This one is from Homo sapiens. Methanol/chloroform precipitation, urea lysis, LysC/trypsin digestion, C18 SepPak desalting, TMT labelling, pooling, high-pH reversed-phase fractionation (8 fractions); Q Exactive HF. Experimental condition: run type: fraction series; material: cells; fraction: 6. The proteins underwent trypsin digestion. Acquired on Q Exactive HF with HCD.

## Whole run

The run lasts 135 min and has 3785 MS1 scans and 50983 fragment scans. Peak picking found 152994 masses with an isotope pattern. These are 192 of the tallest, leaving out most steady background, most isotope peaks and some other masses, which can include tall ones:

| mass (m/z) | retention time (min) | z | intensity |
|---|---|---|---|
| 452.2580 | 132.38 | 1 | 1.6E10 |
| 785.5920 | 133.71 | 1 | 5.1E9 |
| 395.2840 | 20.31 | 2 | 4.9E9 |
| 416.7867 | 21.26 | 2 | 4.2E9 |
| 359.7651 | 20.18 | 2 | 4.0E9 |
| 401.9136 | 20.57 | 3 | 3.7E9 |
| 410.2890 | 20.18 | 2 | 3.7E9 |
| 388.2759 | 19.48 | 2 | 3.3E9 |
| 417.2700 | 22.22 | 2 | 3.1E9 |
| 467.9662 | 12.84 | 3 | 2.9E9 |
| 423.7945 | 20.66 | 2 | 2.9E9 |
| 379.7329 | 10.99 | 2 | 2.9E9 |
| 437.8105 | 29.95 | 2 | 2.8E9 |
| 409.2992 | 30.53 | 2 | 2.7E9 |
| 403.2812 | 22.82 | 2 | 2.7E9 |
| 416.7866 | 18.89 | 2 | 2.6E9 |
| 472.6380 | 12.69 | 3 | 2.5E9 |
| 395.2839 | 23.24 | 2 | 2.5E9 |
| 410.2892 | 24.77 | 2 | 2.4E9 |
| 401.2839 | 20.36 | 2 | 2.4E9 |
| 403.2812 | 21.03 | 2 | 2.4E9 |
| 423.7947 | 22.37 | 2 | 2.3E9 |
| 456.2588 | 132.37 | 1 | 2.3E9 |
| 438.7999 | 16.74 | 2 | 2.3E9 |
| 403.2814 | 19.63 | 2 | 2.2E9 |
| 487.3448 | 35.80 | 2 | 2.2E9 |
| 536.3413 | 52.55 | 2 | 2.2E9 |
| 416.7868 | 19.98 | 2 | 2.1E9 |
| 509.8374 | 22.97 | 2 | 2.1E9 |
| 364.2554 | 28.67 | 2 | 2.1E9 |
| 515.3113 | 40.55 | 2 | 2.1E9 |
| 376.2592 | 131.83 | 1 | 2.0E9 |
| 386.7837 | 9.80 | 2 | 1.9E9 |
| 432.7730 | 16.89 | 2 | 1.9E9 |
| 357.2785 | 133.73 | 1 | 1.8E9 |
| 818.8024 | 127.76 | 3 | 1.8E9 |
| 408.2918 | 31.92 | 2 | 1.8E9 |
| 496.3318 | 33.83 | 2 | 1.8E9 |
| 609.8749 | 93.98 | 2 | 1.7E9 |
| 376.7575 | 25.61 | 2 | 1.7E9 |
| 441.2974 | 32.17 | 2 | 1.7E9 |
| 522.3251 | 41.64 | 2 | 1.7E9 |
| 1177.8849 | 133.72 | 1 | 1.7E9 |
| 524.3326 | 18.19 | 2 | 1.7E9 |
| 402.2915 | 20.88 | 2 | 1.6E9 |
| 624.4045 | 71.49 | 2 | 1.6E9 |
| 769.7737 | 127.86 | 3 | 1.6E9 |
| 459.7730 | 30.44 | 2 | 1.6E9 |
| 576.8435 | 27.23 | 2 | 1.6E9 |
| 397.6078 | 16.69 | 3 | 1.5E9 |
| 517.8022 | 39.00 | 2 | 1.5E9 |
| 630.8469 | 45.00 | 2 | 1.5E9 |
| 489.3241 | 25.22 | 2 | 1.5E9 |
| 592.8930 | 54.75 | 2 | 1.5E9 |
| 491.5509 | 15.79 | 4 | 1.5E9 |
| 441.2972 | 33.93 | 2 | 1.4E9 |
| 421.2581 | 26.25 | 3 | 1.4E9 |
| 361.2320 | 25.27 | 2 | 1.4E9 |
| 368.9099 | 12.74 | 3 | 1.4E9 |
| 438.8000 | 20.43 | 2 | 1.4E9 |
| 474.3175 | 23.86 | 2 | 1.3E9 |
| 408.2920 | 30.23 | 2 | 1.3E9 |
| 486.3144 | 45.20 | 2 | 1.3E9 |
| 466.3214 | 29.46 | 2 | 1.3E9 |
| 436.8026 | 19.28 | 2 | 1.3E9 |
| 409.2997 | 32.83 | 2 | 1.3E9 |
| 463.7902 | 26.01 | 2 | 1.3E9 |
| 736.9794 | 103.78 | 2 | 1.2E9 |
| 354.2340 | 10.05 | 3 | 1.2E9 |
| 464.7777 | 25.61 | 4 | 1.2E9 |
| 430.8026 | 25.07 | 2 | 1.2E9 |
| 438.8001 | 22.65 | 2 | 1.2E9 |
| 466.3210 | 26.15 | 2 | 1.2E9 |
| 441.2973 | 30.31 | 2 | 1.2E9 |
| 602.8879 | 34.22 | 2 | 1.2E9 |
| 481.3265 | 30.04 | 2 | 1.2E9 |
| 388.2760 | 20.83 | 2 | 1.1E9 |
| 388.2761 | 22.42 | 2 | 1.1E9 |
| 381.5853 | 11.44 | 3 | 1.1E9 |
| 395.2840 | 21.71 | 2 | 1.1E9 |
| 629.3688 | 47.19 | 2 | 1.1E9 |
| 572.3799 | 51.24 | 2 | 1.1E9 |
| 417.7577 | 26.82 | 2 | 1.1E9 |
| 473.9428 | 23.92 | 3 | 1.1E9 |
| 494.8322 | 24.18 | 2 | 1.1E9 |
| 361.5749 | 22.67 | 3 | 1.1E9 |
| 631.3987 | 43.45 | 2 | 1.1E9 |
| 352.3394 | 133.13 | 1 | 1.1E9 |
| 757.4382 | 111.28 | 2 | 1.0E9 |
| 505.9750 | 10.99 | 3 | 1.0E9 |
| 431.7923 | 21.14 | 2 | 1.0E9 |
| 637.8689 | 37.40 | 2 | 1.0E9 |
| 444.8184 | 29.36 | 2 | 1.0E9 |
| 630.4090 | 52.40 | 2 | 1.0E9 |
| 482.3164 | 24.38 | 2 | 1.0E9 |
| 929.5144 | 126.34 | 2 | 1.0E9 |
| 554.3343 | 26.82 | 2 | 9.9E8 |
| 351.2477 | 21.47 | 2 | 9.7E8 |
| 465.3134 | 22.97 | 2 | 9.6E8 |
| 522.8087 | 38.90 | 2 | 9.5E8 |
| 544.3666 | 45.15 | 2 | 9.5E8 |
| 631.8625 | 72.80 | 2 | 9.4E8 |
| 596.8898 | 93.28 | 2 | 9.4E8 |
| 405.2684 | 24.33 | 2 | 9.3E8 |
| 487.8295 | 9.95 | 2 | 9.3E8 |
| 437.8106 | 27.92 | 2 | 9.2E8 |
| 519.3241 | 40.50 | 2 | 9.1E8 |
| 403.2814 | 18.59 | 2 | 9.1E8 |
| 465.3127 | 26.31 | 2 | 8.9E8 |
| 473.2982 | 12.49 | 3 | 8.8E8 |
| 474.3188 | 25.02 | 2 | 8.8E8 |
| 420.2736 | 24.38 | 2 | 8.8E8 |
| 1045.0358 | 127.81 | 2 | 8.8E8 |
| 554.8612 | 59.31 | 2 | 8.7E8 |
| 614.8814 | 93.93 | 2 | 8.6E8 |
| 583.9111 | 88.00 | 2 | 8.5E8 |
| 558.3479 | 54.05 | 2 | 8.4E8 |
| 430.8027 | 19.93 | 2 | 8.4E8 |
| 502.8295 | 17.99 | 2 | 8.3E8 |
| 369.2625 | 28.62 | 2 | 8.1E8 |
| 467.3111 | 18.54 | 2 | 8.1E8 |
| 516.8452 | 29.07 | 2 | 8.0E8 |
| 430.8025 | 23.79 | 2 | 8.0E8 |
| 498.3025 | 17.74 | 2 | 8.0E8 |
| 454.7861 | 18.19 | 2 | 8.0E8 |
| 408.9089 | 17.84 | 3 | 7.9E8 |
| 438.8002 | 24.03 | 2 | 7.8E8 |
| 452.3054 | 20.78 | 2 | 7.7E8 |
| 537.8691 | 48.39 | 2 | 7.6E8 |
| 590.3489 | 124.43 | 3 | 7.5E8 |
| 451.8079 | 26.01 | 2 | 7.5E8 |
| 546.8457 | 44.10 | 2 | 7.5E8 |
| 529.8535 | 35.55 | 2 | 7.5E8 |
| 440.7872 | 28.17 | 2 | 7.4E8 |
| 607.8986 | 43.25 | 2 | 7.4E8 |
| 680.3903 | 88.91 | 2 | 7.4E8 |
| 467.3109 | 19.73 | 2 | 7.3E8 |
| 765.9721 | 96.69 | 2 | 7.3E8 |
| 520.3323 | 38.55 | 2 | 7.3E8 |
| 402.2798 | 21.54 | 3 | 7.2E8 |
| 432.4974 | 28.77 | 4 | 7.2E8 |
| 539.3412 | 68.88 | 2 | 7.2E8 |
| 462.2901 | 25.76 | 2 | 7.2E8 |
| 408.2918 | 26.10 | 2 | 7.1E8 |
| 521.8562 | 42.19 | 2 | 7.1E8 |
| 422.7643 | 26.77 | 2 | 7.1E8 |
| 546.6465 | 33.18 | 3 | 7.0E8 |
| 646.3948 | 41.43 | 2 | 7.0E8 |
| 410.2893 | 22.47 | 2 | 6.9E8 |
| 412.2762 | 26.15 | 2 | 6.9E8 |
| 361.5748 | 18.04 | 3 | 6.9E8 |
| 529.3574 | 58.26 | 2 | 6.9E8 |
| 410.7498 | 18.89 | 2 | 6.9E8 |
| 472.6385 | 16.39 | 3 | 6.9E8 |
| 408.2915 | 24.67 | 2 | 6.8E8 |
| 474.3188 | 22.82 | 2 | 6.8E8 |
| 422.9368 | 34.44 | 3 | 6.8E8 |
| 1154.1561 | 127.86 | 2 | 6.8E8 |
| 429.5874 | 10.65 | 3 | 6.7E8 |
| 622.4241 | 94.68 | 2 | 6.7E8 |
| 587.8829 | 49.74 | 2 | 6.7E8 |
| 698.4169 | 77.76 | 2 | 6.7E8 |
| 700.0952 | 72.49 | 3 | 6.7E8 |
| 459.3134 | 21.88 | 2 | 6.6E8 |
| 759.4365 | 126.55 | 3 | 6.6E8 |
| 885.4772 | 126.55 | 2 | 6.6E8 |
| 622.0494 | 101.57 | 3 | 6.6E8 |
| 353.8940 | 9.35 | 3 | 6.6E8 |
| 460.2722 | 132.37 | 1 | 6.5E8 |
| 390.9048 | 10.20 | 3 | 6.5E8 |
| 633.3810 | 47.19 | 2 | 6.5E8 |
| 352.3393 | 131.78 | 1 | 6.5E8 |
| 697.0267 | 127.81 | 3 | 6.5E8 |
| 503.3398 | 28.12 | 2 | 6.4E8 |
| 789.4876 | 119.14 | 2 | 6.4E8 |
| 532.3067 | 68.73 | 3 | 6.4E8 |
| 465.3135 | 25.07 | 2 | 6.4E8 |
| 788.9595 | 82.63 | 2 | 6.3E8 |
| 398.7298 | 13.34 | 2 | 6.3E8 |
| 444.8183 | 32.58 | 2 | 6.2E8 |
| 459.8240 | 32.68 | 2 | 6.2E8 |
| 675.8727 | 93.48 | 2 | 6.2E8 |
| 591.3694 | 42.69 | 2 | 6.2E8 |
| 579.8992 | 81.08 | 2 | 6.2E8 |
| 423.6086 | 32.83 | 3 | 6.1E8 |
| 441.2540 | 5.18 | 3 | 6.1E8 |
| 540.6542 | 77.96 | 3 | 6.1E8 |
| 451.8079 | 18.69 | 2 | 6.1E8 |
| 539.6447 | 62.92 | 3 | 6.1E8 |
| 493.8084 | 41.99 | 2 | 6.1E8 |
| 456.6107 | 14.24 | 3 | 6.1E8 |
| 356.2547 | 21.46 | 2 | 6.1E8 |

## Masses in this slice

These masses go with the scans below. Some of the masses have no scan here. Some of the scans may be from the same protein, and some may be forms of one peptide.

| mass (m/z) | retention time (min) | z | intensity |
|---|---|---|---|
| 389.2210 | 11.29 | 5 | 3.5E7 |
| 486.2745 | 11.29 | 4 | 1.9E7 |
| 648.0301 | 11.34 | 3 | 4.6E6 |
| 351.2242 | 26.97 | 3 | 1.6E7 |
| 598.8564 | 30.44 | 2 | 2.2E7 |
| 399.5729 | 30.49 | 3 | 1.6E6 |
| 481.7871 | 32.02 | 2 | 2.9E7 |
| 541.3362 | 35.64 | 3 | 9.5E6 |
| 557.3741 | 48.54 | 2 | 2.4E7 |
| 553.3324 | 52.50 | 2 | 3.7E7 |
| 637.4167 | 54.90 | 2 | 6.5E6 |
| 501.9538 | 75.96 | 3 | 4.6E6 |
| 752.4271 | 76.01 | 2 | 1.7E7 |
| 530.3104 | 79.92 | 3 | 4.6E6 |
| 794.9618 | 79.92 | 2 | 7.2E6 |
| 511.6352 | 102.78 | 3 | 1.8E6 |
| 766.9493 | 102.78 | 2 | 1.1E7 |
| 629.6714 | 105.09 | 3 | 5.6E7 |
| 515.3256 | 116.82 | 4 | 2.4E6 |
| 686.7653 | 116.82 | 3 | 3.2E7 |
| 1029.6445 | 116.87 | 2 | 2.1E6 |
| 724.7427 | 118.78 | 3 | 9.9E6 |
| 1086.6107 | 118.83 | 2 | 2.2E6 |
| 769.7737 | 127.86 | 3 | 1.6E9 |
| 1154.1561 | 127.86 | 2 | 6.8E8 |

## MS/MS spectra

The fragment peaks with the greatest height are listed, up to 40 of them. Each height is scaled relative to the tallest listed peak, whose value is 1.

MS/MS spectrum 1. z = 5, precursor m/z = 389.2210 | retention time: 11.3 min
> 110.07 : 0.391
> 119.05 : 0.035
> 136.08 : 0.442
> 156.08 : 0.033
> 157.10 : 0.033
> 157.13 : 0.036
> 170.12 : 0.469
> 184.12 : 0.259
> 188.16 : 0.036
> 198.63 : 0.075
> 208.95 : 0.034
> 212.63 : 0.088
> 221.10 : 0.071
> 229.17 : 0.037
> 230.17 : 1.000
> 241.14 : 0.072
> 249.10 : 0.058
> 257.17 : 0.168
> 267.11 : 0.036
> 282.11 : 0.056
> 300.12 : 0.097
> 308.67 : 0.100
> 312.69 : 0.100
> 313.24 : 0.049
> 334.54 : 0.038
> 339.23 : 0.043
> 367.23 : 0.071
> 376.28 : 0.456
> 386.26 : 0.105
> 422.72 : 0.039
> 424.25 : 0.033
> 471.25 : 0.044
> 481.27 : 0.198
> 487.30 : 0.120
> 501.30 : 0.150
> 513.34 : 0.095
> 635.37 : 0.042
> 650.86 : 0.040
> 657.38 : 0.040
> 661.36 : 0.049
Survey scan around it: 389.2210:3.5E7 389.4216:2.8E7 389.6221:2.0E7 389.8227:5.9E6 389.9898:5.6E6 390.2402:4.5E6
Top hit: [+229.1629]-HGGYK[+229.1629]PSDEHK[+229.1629] [firm]
What each peak is: 376.28: y1; 513.34: y2; 257.17: y2^2; 422.72: y5^2; 471.25: y6^2; 367.23: b1; 184.12: b1^2; 424.25: b2; 212.63: b2^2; 481.27: b3; 241.14: b3^2; 501.30: b5^2; 334.54: b5^3; 650.86: b8^2; 312.69: y3-18^2; 339.23: a1; 249.10: EH-18 internal; 267.11: EH internal; 282.11: PSD-18 internal; 300.12: PSD internal; 635.37: GGYK[+229.1629] internal; 657.38: K[+229.1629]PSD internal; 110.07: H immonium; 136.08: Y immonium; 230.17: cleaved tag

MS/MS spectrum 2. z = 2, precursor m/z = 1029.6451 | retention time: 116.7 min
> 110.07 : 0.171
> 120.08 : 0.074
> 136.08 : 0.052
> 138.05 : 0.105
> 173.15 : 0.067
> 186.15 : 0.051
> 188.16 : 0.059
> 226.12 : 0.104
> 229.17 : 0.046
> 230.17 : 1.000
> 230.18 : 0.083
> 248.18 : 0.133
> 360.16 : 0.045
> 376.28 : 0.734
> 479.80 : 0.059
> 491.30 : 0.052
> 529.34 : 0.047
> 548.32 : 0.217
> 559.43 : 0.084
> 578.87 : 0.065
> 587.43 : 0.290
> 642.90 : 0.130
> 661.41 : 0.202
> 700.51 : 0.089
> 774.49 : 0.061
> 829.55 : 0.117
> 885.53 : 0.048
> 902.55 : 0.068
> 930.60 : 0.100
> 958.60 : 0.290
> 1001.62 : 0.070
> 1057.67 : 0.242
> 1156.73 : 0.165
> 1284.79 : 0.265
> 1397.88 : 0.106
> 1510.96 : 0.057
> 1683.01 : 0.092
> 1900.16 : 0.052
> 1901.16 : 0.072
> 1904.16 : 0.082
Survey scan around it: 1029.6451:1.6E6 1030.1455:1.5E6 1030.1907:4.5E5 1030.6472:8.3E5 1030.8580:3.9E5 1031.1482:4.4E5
Top hit: [+229.1629]-K[+229.1629]LEEVVQILGDK[+229.1629] [firm]
What each peak is: 376.28: y1; 491.30: y2; 548.32: y3; 661.41: y4; 774.49: y5; 902.55: y6; 1001.62: y7; 587.43: b1; 700.51: b2; 829.55: b3; 958.60: b4; 1057.67: b5; 1156.73: b6; 578.87: b6^2; 1284.79: b7; 642.90: b7^2; 1397.88: b8; 1510.96: b9; 1683.01: b11; 885.53: y6-17; 559.43: a1; 930.60: a4; 230.17: cleaved tag

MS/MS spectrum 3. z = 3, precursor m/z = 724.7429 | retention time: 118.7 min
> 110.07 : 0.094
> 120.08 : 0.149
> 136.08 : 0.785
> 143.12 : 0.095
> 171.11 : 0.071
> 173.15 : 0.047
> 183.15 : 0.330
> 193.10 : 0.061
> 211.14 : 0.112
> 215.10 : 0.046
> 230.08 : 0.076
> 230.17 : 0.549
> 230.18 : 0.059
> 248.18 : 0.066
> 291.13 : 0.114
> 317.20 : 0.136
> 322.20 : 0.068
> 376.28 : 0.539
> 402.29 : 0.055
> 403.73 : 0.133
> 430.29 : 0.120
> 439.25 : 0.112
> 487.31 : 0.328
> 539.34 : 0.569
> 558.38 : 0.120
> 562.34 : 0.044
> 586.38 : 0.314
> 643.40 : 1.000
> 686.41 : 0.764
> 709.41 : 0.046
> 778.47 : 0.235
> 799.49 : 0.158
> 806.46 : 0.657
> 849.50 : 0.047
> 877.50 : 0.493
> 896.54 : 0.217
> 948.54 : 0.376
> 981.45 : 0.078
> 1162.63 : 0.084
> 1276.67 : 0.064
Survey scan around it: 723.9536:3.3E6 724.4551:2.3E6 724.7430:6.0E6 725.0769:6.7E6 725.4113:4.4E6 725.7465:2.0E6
Top hit: [+229.1629]-SLGVGYAAVDNPIFYK[+229.1629] [firm]
What each peak is: 376.28: y1; 539.34: y2; 686.41: y3; 799.49: y4; 896.54: y5; 317.20: b1; 430.29: b2; 487.31: b3; 586.38: b4; 643.40: b5; 806.46: b6; 877.50: b7; 948.54: b8; 1162.63: b10; 1276.67: b11; 402.29: a2; 558.38: a4; 778.47: a6; 849.50: a7; 143.12: LG-28 internal; 171.11: LG internal; 183.15: PI-28 internal; 211.14: PI internal; 215.10: VD internal; 230.08: DN internal; 120.08: F immonium; 136.08: Y immonium; 230.17: cleaved tag

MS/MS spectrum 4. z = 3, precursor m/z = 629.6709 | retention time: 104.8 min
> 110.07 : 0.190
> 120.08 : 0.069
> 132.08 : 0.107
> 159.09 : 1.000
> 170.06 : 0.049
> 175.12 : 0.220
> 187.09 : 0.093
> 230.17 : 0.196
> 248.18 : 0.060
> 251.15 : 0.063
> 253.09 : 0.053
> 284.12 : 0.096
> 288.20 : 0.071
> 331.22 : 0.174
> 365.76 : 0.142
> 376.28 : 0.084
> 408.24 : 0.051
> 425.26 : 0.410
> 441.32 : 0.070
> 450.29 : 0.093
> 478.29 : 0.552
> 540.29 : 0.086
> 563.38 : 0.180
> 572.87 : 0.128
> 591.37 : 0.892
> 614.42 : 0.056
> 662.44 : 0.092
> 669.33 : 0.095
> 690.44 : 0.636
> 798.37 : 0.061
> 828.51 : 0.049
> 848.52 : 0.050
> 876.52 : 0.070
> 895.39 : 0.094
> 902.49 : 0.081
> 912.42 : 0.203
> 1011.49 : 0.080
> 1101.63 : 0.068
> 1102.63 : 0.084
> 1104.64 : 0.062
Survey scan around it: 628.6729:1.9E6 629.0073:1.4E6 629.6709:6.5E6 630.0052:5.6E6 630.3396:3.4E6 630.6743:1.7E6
Top hit: [+229.1629]-TFLVWVNEEDHLR [firm]
What each peak is: 175.12: y1; 288.20: y2; 425.26: y3; 540.29: y4; 669.33: y5; 798.37: y6; 912.42: y7; 1011.49: y8; 331.22: b1; 478.29: b2; 591.37: b3; 690.44: b4; 876.52: b5; 408.24: y3-17; 895.39: y7-17; 450.29: a2; 563.38: a3; 662.44: a4; 848.52: a5; 251.15: HL internal; 253.09: DH internal; 110.07: H immonium; 120.08: F immonium; 159.09: W immonium; 230.17: cleaved tag

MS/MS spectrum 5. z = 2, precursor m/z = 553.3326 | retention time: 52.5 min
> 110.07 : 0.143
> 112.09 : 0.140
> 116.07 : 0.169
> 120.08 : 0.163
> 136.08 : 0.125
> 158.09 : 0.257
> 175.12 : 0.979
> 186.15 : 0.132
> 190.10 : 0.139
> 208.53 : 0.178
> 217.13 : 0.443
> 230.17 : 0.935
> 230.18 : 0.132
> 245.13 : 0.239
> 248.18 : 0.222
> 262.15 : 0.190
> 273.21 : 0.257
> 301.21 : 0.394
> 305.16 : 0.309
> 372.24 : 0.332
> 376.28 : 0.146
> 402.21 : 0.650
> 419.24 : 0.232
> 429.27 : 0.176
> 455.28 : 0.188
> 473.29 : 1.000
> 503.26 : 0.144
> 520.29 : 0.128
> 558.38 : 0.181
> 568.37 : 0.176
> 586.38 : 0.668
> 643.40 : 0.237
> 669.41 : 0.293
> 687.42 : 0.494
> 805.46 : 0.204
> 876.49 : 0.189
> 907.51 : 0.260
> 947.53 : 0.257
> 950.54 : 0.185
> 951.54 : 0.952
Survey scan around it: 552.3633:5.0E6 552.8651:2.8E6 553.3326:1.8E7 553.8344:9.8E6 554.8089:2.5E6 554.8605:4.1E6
Top hit: [+229.1629]-AATITPFR [firm]
What each peak is: 175.12: y1; 419.24: y3; 520.29: y4; 805.46: y7; 301.21: b1; 372.24: b2; 473.29: b3; 586.38: b4; 687.42: b5; 158.09: y1-17; 305.16: y2-17; 402.21: y3-17; 503.26: y4-17; 455.28: b3-18; 568.37: b4-18; 669.41: b5-18; 273.21: a1; 558.38: a4; 217.13: PF-28 internal; 245.13: PF internal; 112.09: R-17 immonium; 120.08: F immonium; 230.17: cleaved tag

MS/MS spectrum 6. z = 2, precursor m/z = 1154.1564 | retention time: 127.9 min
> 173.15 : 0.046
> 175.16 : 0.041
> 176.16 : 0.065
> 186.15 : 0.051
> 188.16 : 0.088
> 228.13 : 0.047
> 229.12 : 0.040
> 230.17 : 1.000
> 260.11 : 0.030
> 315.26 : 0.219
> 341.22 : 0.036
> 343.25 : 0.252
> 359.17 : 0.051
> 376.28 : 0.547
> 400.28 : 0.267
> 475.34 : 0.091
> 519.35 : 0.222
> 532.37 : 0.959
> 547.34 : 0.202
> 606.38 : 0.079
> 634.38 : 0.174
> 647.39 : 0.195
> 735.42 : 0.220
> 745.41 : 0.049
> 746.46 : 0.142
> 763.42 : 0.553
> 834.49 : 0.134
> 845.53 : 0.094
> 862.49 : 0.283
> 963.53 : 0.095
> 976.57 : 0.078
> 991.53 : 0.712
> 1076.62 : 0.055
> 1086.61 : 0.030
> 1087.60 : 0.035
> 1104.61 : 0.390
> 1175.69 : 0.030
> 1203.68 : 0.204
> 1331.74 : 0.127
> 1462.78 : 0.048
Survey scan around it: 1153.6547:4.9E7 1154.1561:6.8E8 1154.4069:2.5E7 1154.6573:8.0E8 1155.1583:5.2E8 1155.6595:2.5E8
Top hit: [+229.1629]-LGFSEVELVQMVVDGVK[+229.1629] [firm]
What each peak is: 376.28: y1; 475.34: y2; 532.37: y3; 647.39: y4; 746.46: y5; 845.53: y6; 976.57: y7; 343.25: b1; 400.28: b2; 547.34: b3; 634.38: b4; 763.42: b5; 862.49: b6; 991.53: b7; 1104.61: b8; 1203.68: b9; 1331.74: b10; 1462.78: b11; 1087.60: y8-17; 745.41: b5-18; 1086.61: b8-18; 315.26: a1; 519.35: a3; 606.38: a4; 735.42: a5; 834.49: a6; 963.53: a7; 1076.62: a8; 1175.69: a9; 228.13: VQ internal; 229.12: EV internal; 260.11: QM internal; 341.22: LVQ internal; 359.17: VQM internal; 230.17: cleaved tag

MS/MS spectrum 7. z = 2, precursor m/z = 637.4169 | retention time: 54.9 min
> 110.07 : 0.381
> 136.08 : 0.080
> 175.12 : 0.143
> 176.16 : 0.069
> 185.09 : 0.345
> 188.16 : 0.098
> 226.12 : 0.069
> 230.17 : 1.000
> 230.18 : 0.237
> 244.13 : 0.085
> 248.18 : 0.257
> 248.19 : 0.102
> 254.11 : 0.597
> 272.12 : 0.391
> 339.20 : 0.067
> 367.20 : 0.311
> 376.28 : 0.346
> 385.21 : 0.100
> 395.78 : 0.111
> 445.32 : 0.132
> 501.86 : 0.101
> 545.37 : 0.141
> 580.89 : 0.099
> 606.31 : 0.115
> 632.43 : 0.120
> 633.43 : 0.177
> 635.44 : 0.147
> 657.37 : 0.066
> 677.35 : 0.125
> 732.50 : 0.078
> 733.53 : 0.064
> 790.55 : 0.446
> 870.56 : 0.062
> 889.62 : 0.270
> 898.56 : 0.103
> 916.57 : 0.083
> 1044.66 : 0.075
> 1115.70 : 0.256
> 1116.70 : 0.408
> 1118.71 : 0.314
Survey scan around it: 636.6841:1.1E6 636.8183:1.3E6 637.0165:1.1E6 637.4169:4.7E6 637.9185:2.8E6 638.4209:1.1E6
Top hit: [+42.0106]-AASLVGK[+229.1629]K[+229.1629] [firm]
What each peak is: 376.28: y1; 733.53: y2; 790.55: y3; 889.62: y4; 445.32: y4^2; 501.86: y5^2; 545.37: y6^2; 580.89: y7^2; 185.09: b2; 272.12: b3; 385.21: b4; 898.56: b7; 254.11: b3-18; 367.20: b4-18; 244.13: a3; 870.56: a7; 230.17: cleaved tag

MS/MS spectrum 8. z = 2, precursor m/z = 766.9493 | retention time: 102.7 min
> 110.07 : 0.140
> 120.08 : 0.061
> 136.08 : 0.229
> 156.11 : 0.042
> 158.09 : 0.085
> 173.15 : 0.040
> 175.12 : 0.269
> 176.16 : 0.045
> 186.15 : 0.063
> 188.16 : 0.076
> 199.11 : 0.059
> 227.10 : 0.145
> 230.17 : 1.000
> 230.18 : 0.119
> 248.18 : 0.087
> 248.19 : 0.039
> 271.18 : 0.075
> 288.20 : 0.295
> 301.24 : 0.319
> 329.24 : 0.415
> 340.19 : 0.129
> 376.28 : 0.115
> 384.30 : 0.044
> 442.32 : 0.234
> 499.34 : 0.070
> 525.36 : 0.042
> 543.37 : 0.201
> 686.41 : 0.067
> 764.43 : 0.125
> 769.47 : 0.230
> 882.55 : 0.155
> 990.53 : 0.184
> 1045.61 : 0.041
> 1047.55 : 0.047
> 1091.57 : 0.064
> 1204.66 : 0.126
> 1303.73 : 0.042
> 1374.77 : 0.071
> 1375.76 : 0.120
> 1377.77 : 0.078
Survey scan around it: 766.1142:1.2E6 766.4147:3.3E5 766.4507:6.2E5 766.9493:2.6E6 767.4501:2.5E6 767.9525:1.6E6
Top hit: [+229.1629]-VLTPELYAELR [firm]
What each peak is: 175.12: y1; 288.20: y2; 764.43: y6; 990.53: y8; 1091.57: y9; 1204.66: y10; 329.24: b1; 442.32: b2; 543.37: b3; 769.47: b5; 882.55: b6; 1045.61: b7; 158.09: y1-17; 271.18: y2-17; 525.36: b3-18; 301.24: a1; 199.11: TP internal; 227.10: PE internal; 340.19: PEL internal; 136.08: Y immonium; 230.17: cleaved tag

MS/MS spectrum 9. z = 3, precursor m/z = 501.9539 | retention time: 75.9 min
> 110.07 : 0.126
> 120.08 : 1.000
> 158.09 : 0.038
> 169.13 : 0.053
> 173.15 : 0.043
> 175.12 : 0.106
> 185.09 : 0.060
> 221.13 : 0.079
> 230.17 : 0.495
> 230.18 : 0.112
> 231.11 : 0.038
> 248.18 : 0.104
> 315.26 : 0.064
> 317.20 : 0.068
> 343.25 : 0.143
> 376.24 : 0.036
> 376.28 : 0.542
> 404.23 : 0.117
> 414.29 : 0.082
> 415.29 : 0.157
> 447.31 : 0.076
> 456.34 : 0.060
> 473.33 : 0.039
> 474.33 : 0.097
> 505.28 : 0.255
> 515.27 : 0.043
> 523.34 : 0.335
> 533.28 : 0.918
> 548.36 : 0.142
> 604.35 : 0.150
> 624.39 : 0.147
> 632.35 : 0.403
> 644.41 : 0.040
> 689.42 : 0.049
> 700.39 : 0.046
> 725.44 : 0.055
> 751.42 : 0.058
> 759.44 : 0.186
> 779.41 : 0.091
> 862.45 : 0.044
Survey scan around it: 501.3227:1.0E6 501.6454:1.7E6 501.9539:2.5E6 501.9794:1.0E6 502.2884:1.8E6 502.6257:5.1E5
Top hit: [+229.1629]-SSEVFTTFK[+229.1629] [firm]
What each peak is: 376.28: y1; 523.34: y2; 624.39: y3; 725.44: y4; 317.20: b1; 404.23: b2; 533.28: b3; 632.35: b4; 779.41: b5; 515.27: b3-18; 862.45: b6-18; 376.24: a2; 505.28: a3; 604.35: a4; 751.42: a5; 120.08: F immonium; 230.17: cleaved tag

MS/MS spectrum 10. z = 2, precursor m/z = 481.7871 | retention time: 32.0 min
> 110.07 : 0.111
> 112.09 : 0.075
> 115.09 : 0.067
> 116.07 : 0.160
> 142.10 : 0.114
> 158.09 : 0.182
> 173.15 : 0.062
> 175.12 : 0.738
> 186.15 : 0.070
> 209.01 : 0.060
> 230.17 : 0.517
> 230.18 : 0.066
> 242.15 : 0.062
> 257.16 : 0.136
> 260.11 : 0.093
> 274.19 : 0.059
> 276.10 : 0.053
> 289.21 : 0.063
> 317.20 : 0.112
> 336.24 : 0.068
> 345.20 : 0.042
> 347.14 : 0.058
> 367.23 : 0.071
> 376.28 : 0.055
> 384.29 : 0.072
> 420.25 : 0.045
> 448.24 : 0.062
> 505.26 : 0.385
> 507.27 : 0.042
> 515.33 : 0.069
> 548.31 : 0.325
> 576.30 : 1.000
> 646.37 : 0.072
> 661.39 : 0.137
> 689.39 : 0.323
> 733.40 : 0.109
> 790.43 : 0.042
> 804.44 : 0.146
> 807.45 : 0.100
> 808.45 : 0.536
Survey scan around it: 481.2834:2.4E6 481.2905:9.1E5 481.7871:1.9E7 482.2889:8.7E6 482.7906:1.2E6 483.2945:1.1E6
Top hit: [+229.1629]-SMGAIVR [firm]
What each peak is: 175.12: y1; 274.19: y2; 515.33: y5; 646.37: y6; 317.20: b1; 448.24: b2; 505.26: b3; 576.30: b4; 689.39: b5; 158.09: y1-17; 257.16: y2-17; 289.21: a1; 420.25: a2; 548.31: a4; 661.39: a5; 242.15: GAI internal; 260.11: MGA internal; 112.09: R-17 immonium; 230.17: cleaved tag

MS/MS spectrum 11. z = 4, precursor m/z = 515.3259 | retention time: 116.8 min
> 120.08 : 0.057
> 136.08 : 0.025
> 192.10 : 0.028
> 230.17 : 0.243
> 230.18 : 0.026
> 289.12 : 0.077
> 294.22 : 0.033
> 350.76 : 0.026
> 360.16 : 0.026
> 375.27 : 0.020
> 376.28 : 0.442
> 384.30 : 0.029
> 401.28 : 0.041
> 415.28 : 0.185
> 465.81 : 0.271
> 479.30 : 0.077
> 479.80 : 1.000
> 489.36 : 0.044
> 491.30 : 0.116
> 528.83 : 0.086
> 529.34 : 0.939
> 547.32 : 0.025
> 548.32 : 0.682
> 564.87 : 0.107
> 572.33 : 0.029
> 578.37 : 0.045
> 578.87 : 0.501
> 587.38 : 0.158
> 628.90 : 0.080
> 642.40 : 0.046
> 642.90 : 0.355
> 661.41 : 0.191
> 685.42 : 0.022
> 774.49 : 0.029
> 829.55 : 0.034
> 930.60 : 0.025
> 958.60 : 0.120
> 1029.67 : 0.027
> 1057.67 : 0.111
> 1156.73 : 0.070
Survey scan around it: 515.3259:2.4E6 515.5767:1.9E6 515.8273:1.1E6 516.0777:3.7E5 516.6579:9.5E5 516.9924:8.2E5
The same neutral mass as scan 2, in a different charge state and at about the same time. The peaks in common include that scan's b6, b6^2, b7^2, y1, y2, y3, y4 and y5.
Top hit: [+229.1629]-K[+229.1629]LEEVVQILGDK[+229.1629] [firm]
What each peak is: 376.28: y1; 491.30: y2; 548.32: y3; 661.41: y4; 774.49: y5; 294.22: b1^2; 350.76: b2^2; 829.55: b3; 415.28: b3^2; 958.60: b4; 479.80: b4^2; 1057.67: b5; 529.34: b5^2; 1156.73: b6; 578.87: b6^2; 642.90: b7^2; 930.60: a4; 1029.67: a5; 230.17: cleaved tag

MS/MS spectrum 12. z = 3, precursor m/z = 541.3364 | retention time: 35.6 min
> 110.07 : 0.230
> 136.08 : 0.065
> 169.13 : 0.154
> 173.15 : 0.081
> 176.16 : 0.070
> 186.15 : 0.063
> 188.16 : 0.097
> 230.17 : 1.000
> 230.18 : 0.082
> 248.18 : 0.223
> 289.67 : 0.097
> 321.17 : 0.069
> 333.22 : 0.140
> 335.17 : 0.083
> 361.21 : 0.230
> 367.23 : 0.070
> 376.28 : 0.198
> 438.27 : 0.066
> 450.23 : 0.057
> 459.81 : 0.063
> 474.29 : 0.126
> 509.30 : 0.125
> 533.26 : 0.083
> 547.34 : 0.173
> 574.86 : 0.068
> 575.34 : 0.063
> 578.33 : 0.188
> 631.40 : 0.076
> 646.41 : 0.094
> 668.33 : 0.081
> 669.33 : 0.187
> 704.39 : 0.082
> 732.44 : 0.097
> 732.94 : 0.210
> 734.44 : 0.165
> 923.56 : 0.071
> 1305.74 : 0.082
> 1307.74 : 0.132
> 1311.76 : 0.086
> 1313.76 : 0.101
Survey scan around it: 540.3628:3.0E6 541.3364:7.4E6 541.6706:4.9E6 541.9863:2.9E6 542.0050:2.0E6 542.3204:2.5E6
Top hit: [+229.1629]-MLTEQGK[+229.1629]K[+229.1629] [firm]
What each peak is: 376.28: y1; 459.81: y4^2; 574.86: y6^2; 631.40: y7^2; 361.21: b1; 474.29: b2; 575.34: b3; 704.39: b4; 333.22: a1; 230.17: cleaved tag
Another precursor seems to contribute: [+229.1629]-HAAC[+57.0215]PVLVGNK[+229.1629] [z=3] - 438.27: b2; 509.30: b3; 547.34: y3; 646.41: y4; 669.33: b4

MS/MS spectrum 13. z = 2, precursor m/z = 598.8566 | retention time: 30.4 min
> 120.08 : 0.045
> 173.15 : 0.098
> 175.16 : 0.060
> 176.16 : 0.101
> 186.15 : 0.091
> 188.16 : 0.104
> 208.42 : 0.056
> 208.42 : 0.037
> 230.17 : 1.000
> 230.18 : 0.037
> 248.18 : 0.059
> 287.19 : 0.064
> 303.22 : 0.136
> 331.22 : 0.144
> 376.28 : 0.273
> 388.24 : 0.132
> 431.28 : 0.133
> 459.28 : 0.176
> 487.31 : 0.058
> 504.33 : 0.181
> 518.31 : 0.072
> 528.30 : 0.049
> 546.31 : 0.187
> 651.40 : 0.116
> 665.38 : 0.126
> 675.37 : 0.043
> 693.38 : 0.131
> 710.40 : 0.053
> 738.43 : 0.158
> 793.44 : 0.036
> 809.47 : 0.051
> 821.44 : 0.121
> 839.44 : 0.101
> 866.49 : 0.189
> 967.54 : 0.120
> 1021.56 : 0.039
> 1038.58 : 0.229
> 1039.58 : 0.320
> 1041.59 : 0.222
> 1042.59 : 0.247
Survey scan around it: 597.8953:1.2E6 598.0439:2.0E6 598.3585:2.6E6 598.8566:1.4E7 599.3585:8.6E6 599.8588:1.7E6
Top hit: [+229.1629]-TGASFQK[+229.1629] [firm]
What each peak is: 376.28: y1; 504.33: y2; 651.40: y3; 738.43: y4; 809.47: y5; 866.49: y6; 331.22: b1; 388.24: b2; 459.28: b3; 546.31: b4; 693.38: b5; 821.44: b6; 487.31: y2-17; 528.30: b4-18; 675.37: b5-18; 303.22: a1; 431.28: a3; 518.31: a4; 665.38: a5; 793.44: a6; 120.08: F immonium; 230.17: cleaved tag

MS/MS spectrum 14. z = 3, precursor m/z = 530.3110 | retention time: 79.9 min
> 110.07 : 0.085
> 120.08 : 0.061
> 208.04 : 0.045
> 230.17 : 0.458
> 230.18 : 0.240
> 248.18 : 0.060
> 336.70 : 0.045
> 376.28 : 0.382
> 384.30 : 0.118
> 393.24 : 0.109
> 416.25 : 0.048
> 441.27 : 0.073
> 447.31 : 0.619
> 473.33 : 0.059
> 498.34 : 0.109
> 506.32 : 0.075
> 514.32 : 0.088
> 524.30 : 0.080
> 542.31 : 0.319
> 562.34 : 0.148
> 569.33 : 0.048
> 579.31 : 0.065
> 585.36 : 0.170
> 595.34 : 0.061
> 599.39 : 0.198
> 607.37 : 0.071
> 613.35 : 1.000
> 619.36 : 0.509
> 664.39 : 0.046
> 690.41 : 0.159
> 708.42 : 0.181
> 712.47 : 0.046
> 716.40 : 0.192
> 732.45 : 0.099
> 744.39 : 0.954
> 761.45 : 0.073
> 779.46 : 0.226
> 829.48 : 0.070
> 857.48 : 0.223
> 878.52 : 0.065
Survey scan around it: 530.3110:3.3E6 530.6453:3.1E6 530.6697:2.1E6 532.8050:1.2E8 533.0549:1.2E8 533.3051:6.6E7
Top hit: [+229.1629]-PNTAMLLGDAK[+229.1629] [firm]
What each peak is: 376.28: y1; 447.31: y2; 562.34: y3; 619.36: y4; 732.45: y5; 524.30: y8^2; 441.27: b2; 542.31: b3; 613.35: b4; 744.39: b5; 857.48: b6; 595.34: b4-18; 514.32: a3; 585.36: a4; 716.40: a5; 829.48: a6; 230.17: cleaved tag

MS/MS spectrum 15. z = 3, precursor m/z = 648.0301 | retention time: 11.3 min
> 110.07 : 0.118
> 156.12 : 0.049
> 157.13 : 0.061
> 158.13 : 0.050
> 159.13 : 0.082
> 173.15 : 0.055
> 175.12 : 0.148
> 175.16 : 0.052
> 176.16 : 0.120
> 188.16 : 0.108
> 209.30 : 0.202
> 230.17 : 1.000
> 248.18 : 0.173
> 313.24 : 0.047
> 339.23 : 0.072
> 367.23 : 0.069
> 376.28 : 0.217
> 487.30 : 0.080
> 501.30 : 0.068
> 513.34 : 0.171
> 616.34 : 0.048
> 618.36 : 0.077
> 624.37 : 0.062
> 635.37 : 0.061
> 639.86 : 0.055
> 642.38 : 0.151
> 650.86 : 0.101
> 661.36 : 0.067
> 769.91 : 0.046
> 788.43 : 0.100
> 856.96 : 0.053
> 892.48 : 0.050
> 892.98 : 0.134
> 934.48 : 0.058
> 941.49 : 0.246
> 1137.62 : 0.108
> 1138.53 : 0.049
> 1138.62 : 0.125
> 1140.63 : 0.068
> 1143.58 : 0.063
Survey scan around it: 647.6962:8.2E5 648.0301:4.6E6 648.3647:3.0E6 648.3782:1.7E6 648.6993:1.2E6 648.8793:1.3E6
The same neutral mass as scan 1, in a different charge state and at about the same time. Recurring here: scan 1's b1, b5^2, b8^2, y1 and y2.
Top hit: [+229.1629]-HGGYK[+229.1629]PSDEHK[+229.1629] [firm]
What each peak is: 376.28: y1; 513.34: y2; 642.38: y3; 941.49: y6; 788.43: y10^2; 367.23: b1; 501.30: b5^2; 650.86: b8^2; 624.37: y3-18; 339.23: a1; 635.37: GGYK[+229.1629] internal; 110.07: H immonium; 230.17: cleaved tag

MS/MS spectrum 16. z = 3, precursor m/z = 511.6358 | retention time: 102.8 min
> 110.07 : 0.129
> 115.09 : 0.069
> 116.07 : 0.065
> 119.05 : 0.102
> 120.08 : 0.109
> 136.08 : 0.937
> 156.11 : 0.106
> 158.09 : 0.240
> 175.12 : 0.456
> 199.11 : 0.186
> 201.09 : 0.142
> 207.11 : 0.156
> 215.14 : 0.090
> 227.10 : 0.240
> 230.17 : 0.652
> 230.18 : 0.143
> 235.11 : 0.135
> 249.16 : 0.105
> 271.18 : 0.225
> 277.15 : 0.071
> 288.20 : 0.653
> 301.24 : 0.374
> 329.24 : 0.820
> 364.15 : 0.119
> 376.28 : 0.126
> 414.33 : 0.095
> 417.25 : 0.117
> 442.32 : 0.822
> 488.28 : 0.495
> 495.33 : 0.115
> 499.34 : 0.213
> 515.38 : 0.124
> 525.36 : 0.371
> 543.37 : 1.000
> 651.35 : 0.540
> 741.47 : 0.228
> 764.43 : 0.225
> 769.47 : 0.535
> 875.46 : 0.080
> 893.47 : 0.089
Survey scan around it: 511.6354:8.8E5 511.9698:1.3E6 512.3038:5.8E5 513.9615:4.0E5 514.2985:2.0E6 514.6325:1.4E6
The same neutral mass as scan 8, at another charge and at about the same time. The peaks in common include that scan's b1, b2, b3, b5, y1, y2 and y6.
Top hit: [+229.1629]-VLTPELYAELR [firm]
What each peak is: 175.12: y1; 288.20: y2; 417.25: y3; 488.28: y4; 651.35: y5; 764.43: y6; 893.47: y7; 329.24: b1; 442.32: b2; 543.37: b3; 769.47: b5; 158.09: y1-17; 271.18: y2-17; 875.46: y7-18; 525.36: b3-18; 301.24: a1; 414.33: a2; 515.38: a3; 741.47: a5; 199.11: TP internal; 201.09: AE internal; 207.11: YA-28 internal; 215.14: LT internal; 227.10: PE internal; 235.11: YA internal; 249.16: LY-28 internal; 277.15: LY internal; 364.15: YAE internal; 136.08: Y immonium; 230.17: cleaved tag

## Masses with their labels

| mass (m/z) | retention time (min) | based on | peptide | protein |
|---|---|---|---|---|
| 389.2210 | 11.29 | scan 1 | [+229.1629]-HGGYK[+229.1629]PSDEHK[+229.1629] | CKB |
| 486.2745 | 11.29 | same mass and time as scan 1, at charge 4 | [+229.1629]-HGGYK[+229.1629]PSDEHK[+229.1629] | CKB |
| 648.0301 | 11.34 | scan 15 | [+229.1629]-HGGYK[+229.1629]PSDEHK[+229.1629] | CKB |
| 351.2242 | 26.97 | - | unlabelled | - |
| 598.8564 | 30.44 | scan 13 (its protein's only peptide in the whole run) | [+229.1629]-TGASFQK[+229.1629] | SCAMP3 (rests on one peptide) |
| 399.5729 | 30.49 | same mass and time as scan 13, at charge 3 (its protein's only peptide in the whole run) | [+229.1629]-TGASFQK[+229.1629] | SCAMP3 (rests on one peptide) |
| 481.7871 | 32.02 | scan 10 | [+229.1629]-SMGAIVR | NNT |
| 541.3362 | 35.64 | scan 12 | [+229.1629]-MLTEQGK[+229.1629]K[+229.1629] | NNT |
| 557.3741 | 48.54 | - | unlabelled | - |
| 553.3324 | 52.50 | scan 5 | [+229.1629]-AATITPFR | NNT |
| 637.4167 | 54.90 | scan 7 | [+42.0106]-AASLVGK[+229.1629]K[+229.1629] | ITPA |
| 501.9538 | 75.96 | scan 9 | [+229.1629]-SSEVFTTFK[+229.1629] | TXLNA |
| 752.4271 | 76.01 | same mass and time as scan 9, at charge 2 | [+229.1629]-SSEVFTTFK[+229.1629] | TXLNA |
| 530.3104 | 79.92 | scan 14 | [+229.1629]-PNTAMLLGDAK[+229.1629] | NNT |
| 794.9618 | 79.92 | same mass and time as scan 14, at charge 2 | [+229.1629]-PNTAMLLGDAK[+229.1629] | NNT |
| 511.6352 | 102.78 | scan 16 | [+229.1629]-VLTPELYAELR | CKB |
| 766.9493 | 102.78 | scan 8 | [+229.1629]-VLTPELYAELR | CKB |
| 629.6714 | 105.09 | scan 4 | [+229.1629]-TFLVWVNEEDHLR | CKB |
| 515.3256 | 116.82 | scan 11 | [+229.1629]-K[+229.1629]LEEVVQILGDK[+229.1629] | ITPA |
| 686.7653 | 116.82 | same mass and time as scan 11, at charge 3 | [+229.1629]-K[+229.1629]LEEVVQILGDK[+229.1629] | ITPA |
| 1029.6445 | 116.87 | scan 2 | [+229.1629]-K[+229.1629]LEEVVQILGDK[+229.1629] | ITPA |
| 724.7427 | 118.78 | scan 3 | [+229.1629]-SLGVGYAAVDNPIFYK[+229.1629] | NNT |
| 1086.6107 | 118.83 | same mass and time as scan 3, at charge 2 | [+229.1629]-SLGVGYAAVDNPIFYK[+229.1629] | NNT |
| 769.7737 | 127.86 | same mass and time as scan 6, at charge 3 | [+229.1629]-LGFSEVELVQMVVDGVK[+229.1629] | CKB |
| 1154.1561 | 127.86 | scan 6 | [+229.1629]-LGFSEVELVQMVVDGVK[+229.1629] | CKB |

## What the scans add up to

- Scans 1, 4, 6, 8, 15 and 16: 4 peptides of Creatine kinase B-type (CKB, P12277). These scans cover residues 33-43, 97-107, 224-236 and 342-358 of its 381 residues.
- Scans 2, 7 and 11: 2 peptides of Inosine triphosphate pyrophosphatase (ITPA, Q9BY32). These scans cover residues 2-9 and 19-30 of its 194 residues.
- Scans 3, 5, 10, 12 and 14: 5 peptides of NAD(P) transhydrogenase, mitochondrial (NNT, Q13423). These scans cover residues 248-254, 463-470, 950-957 and 1044-1070 of its 1086 residues.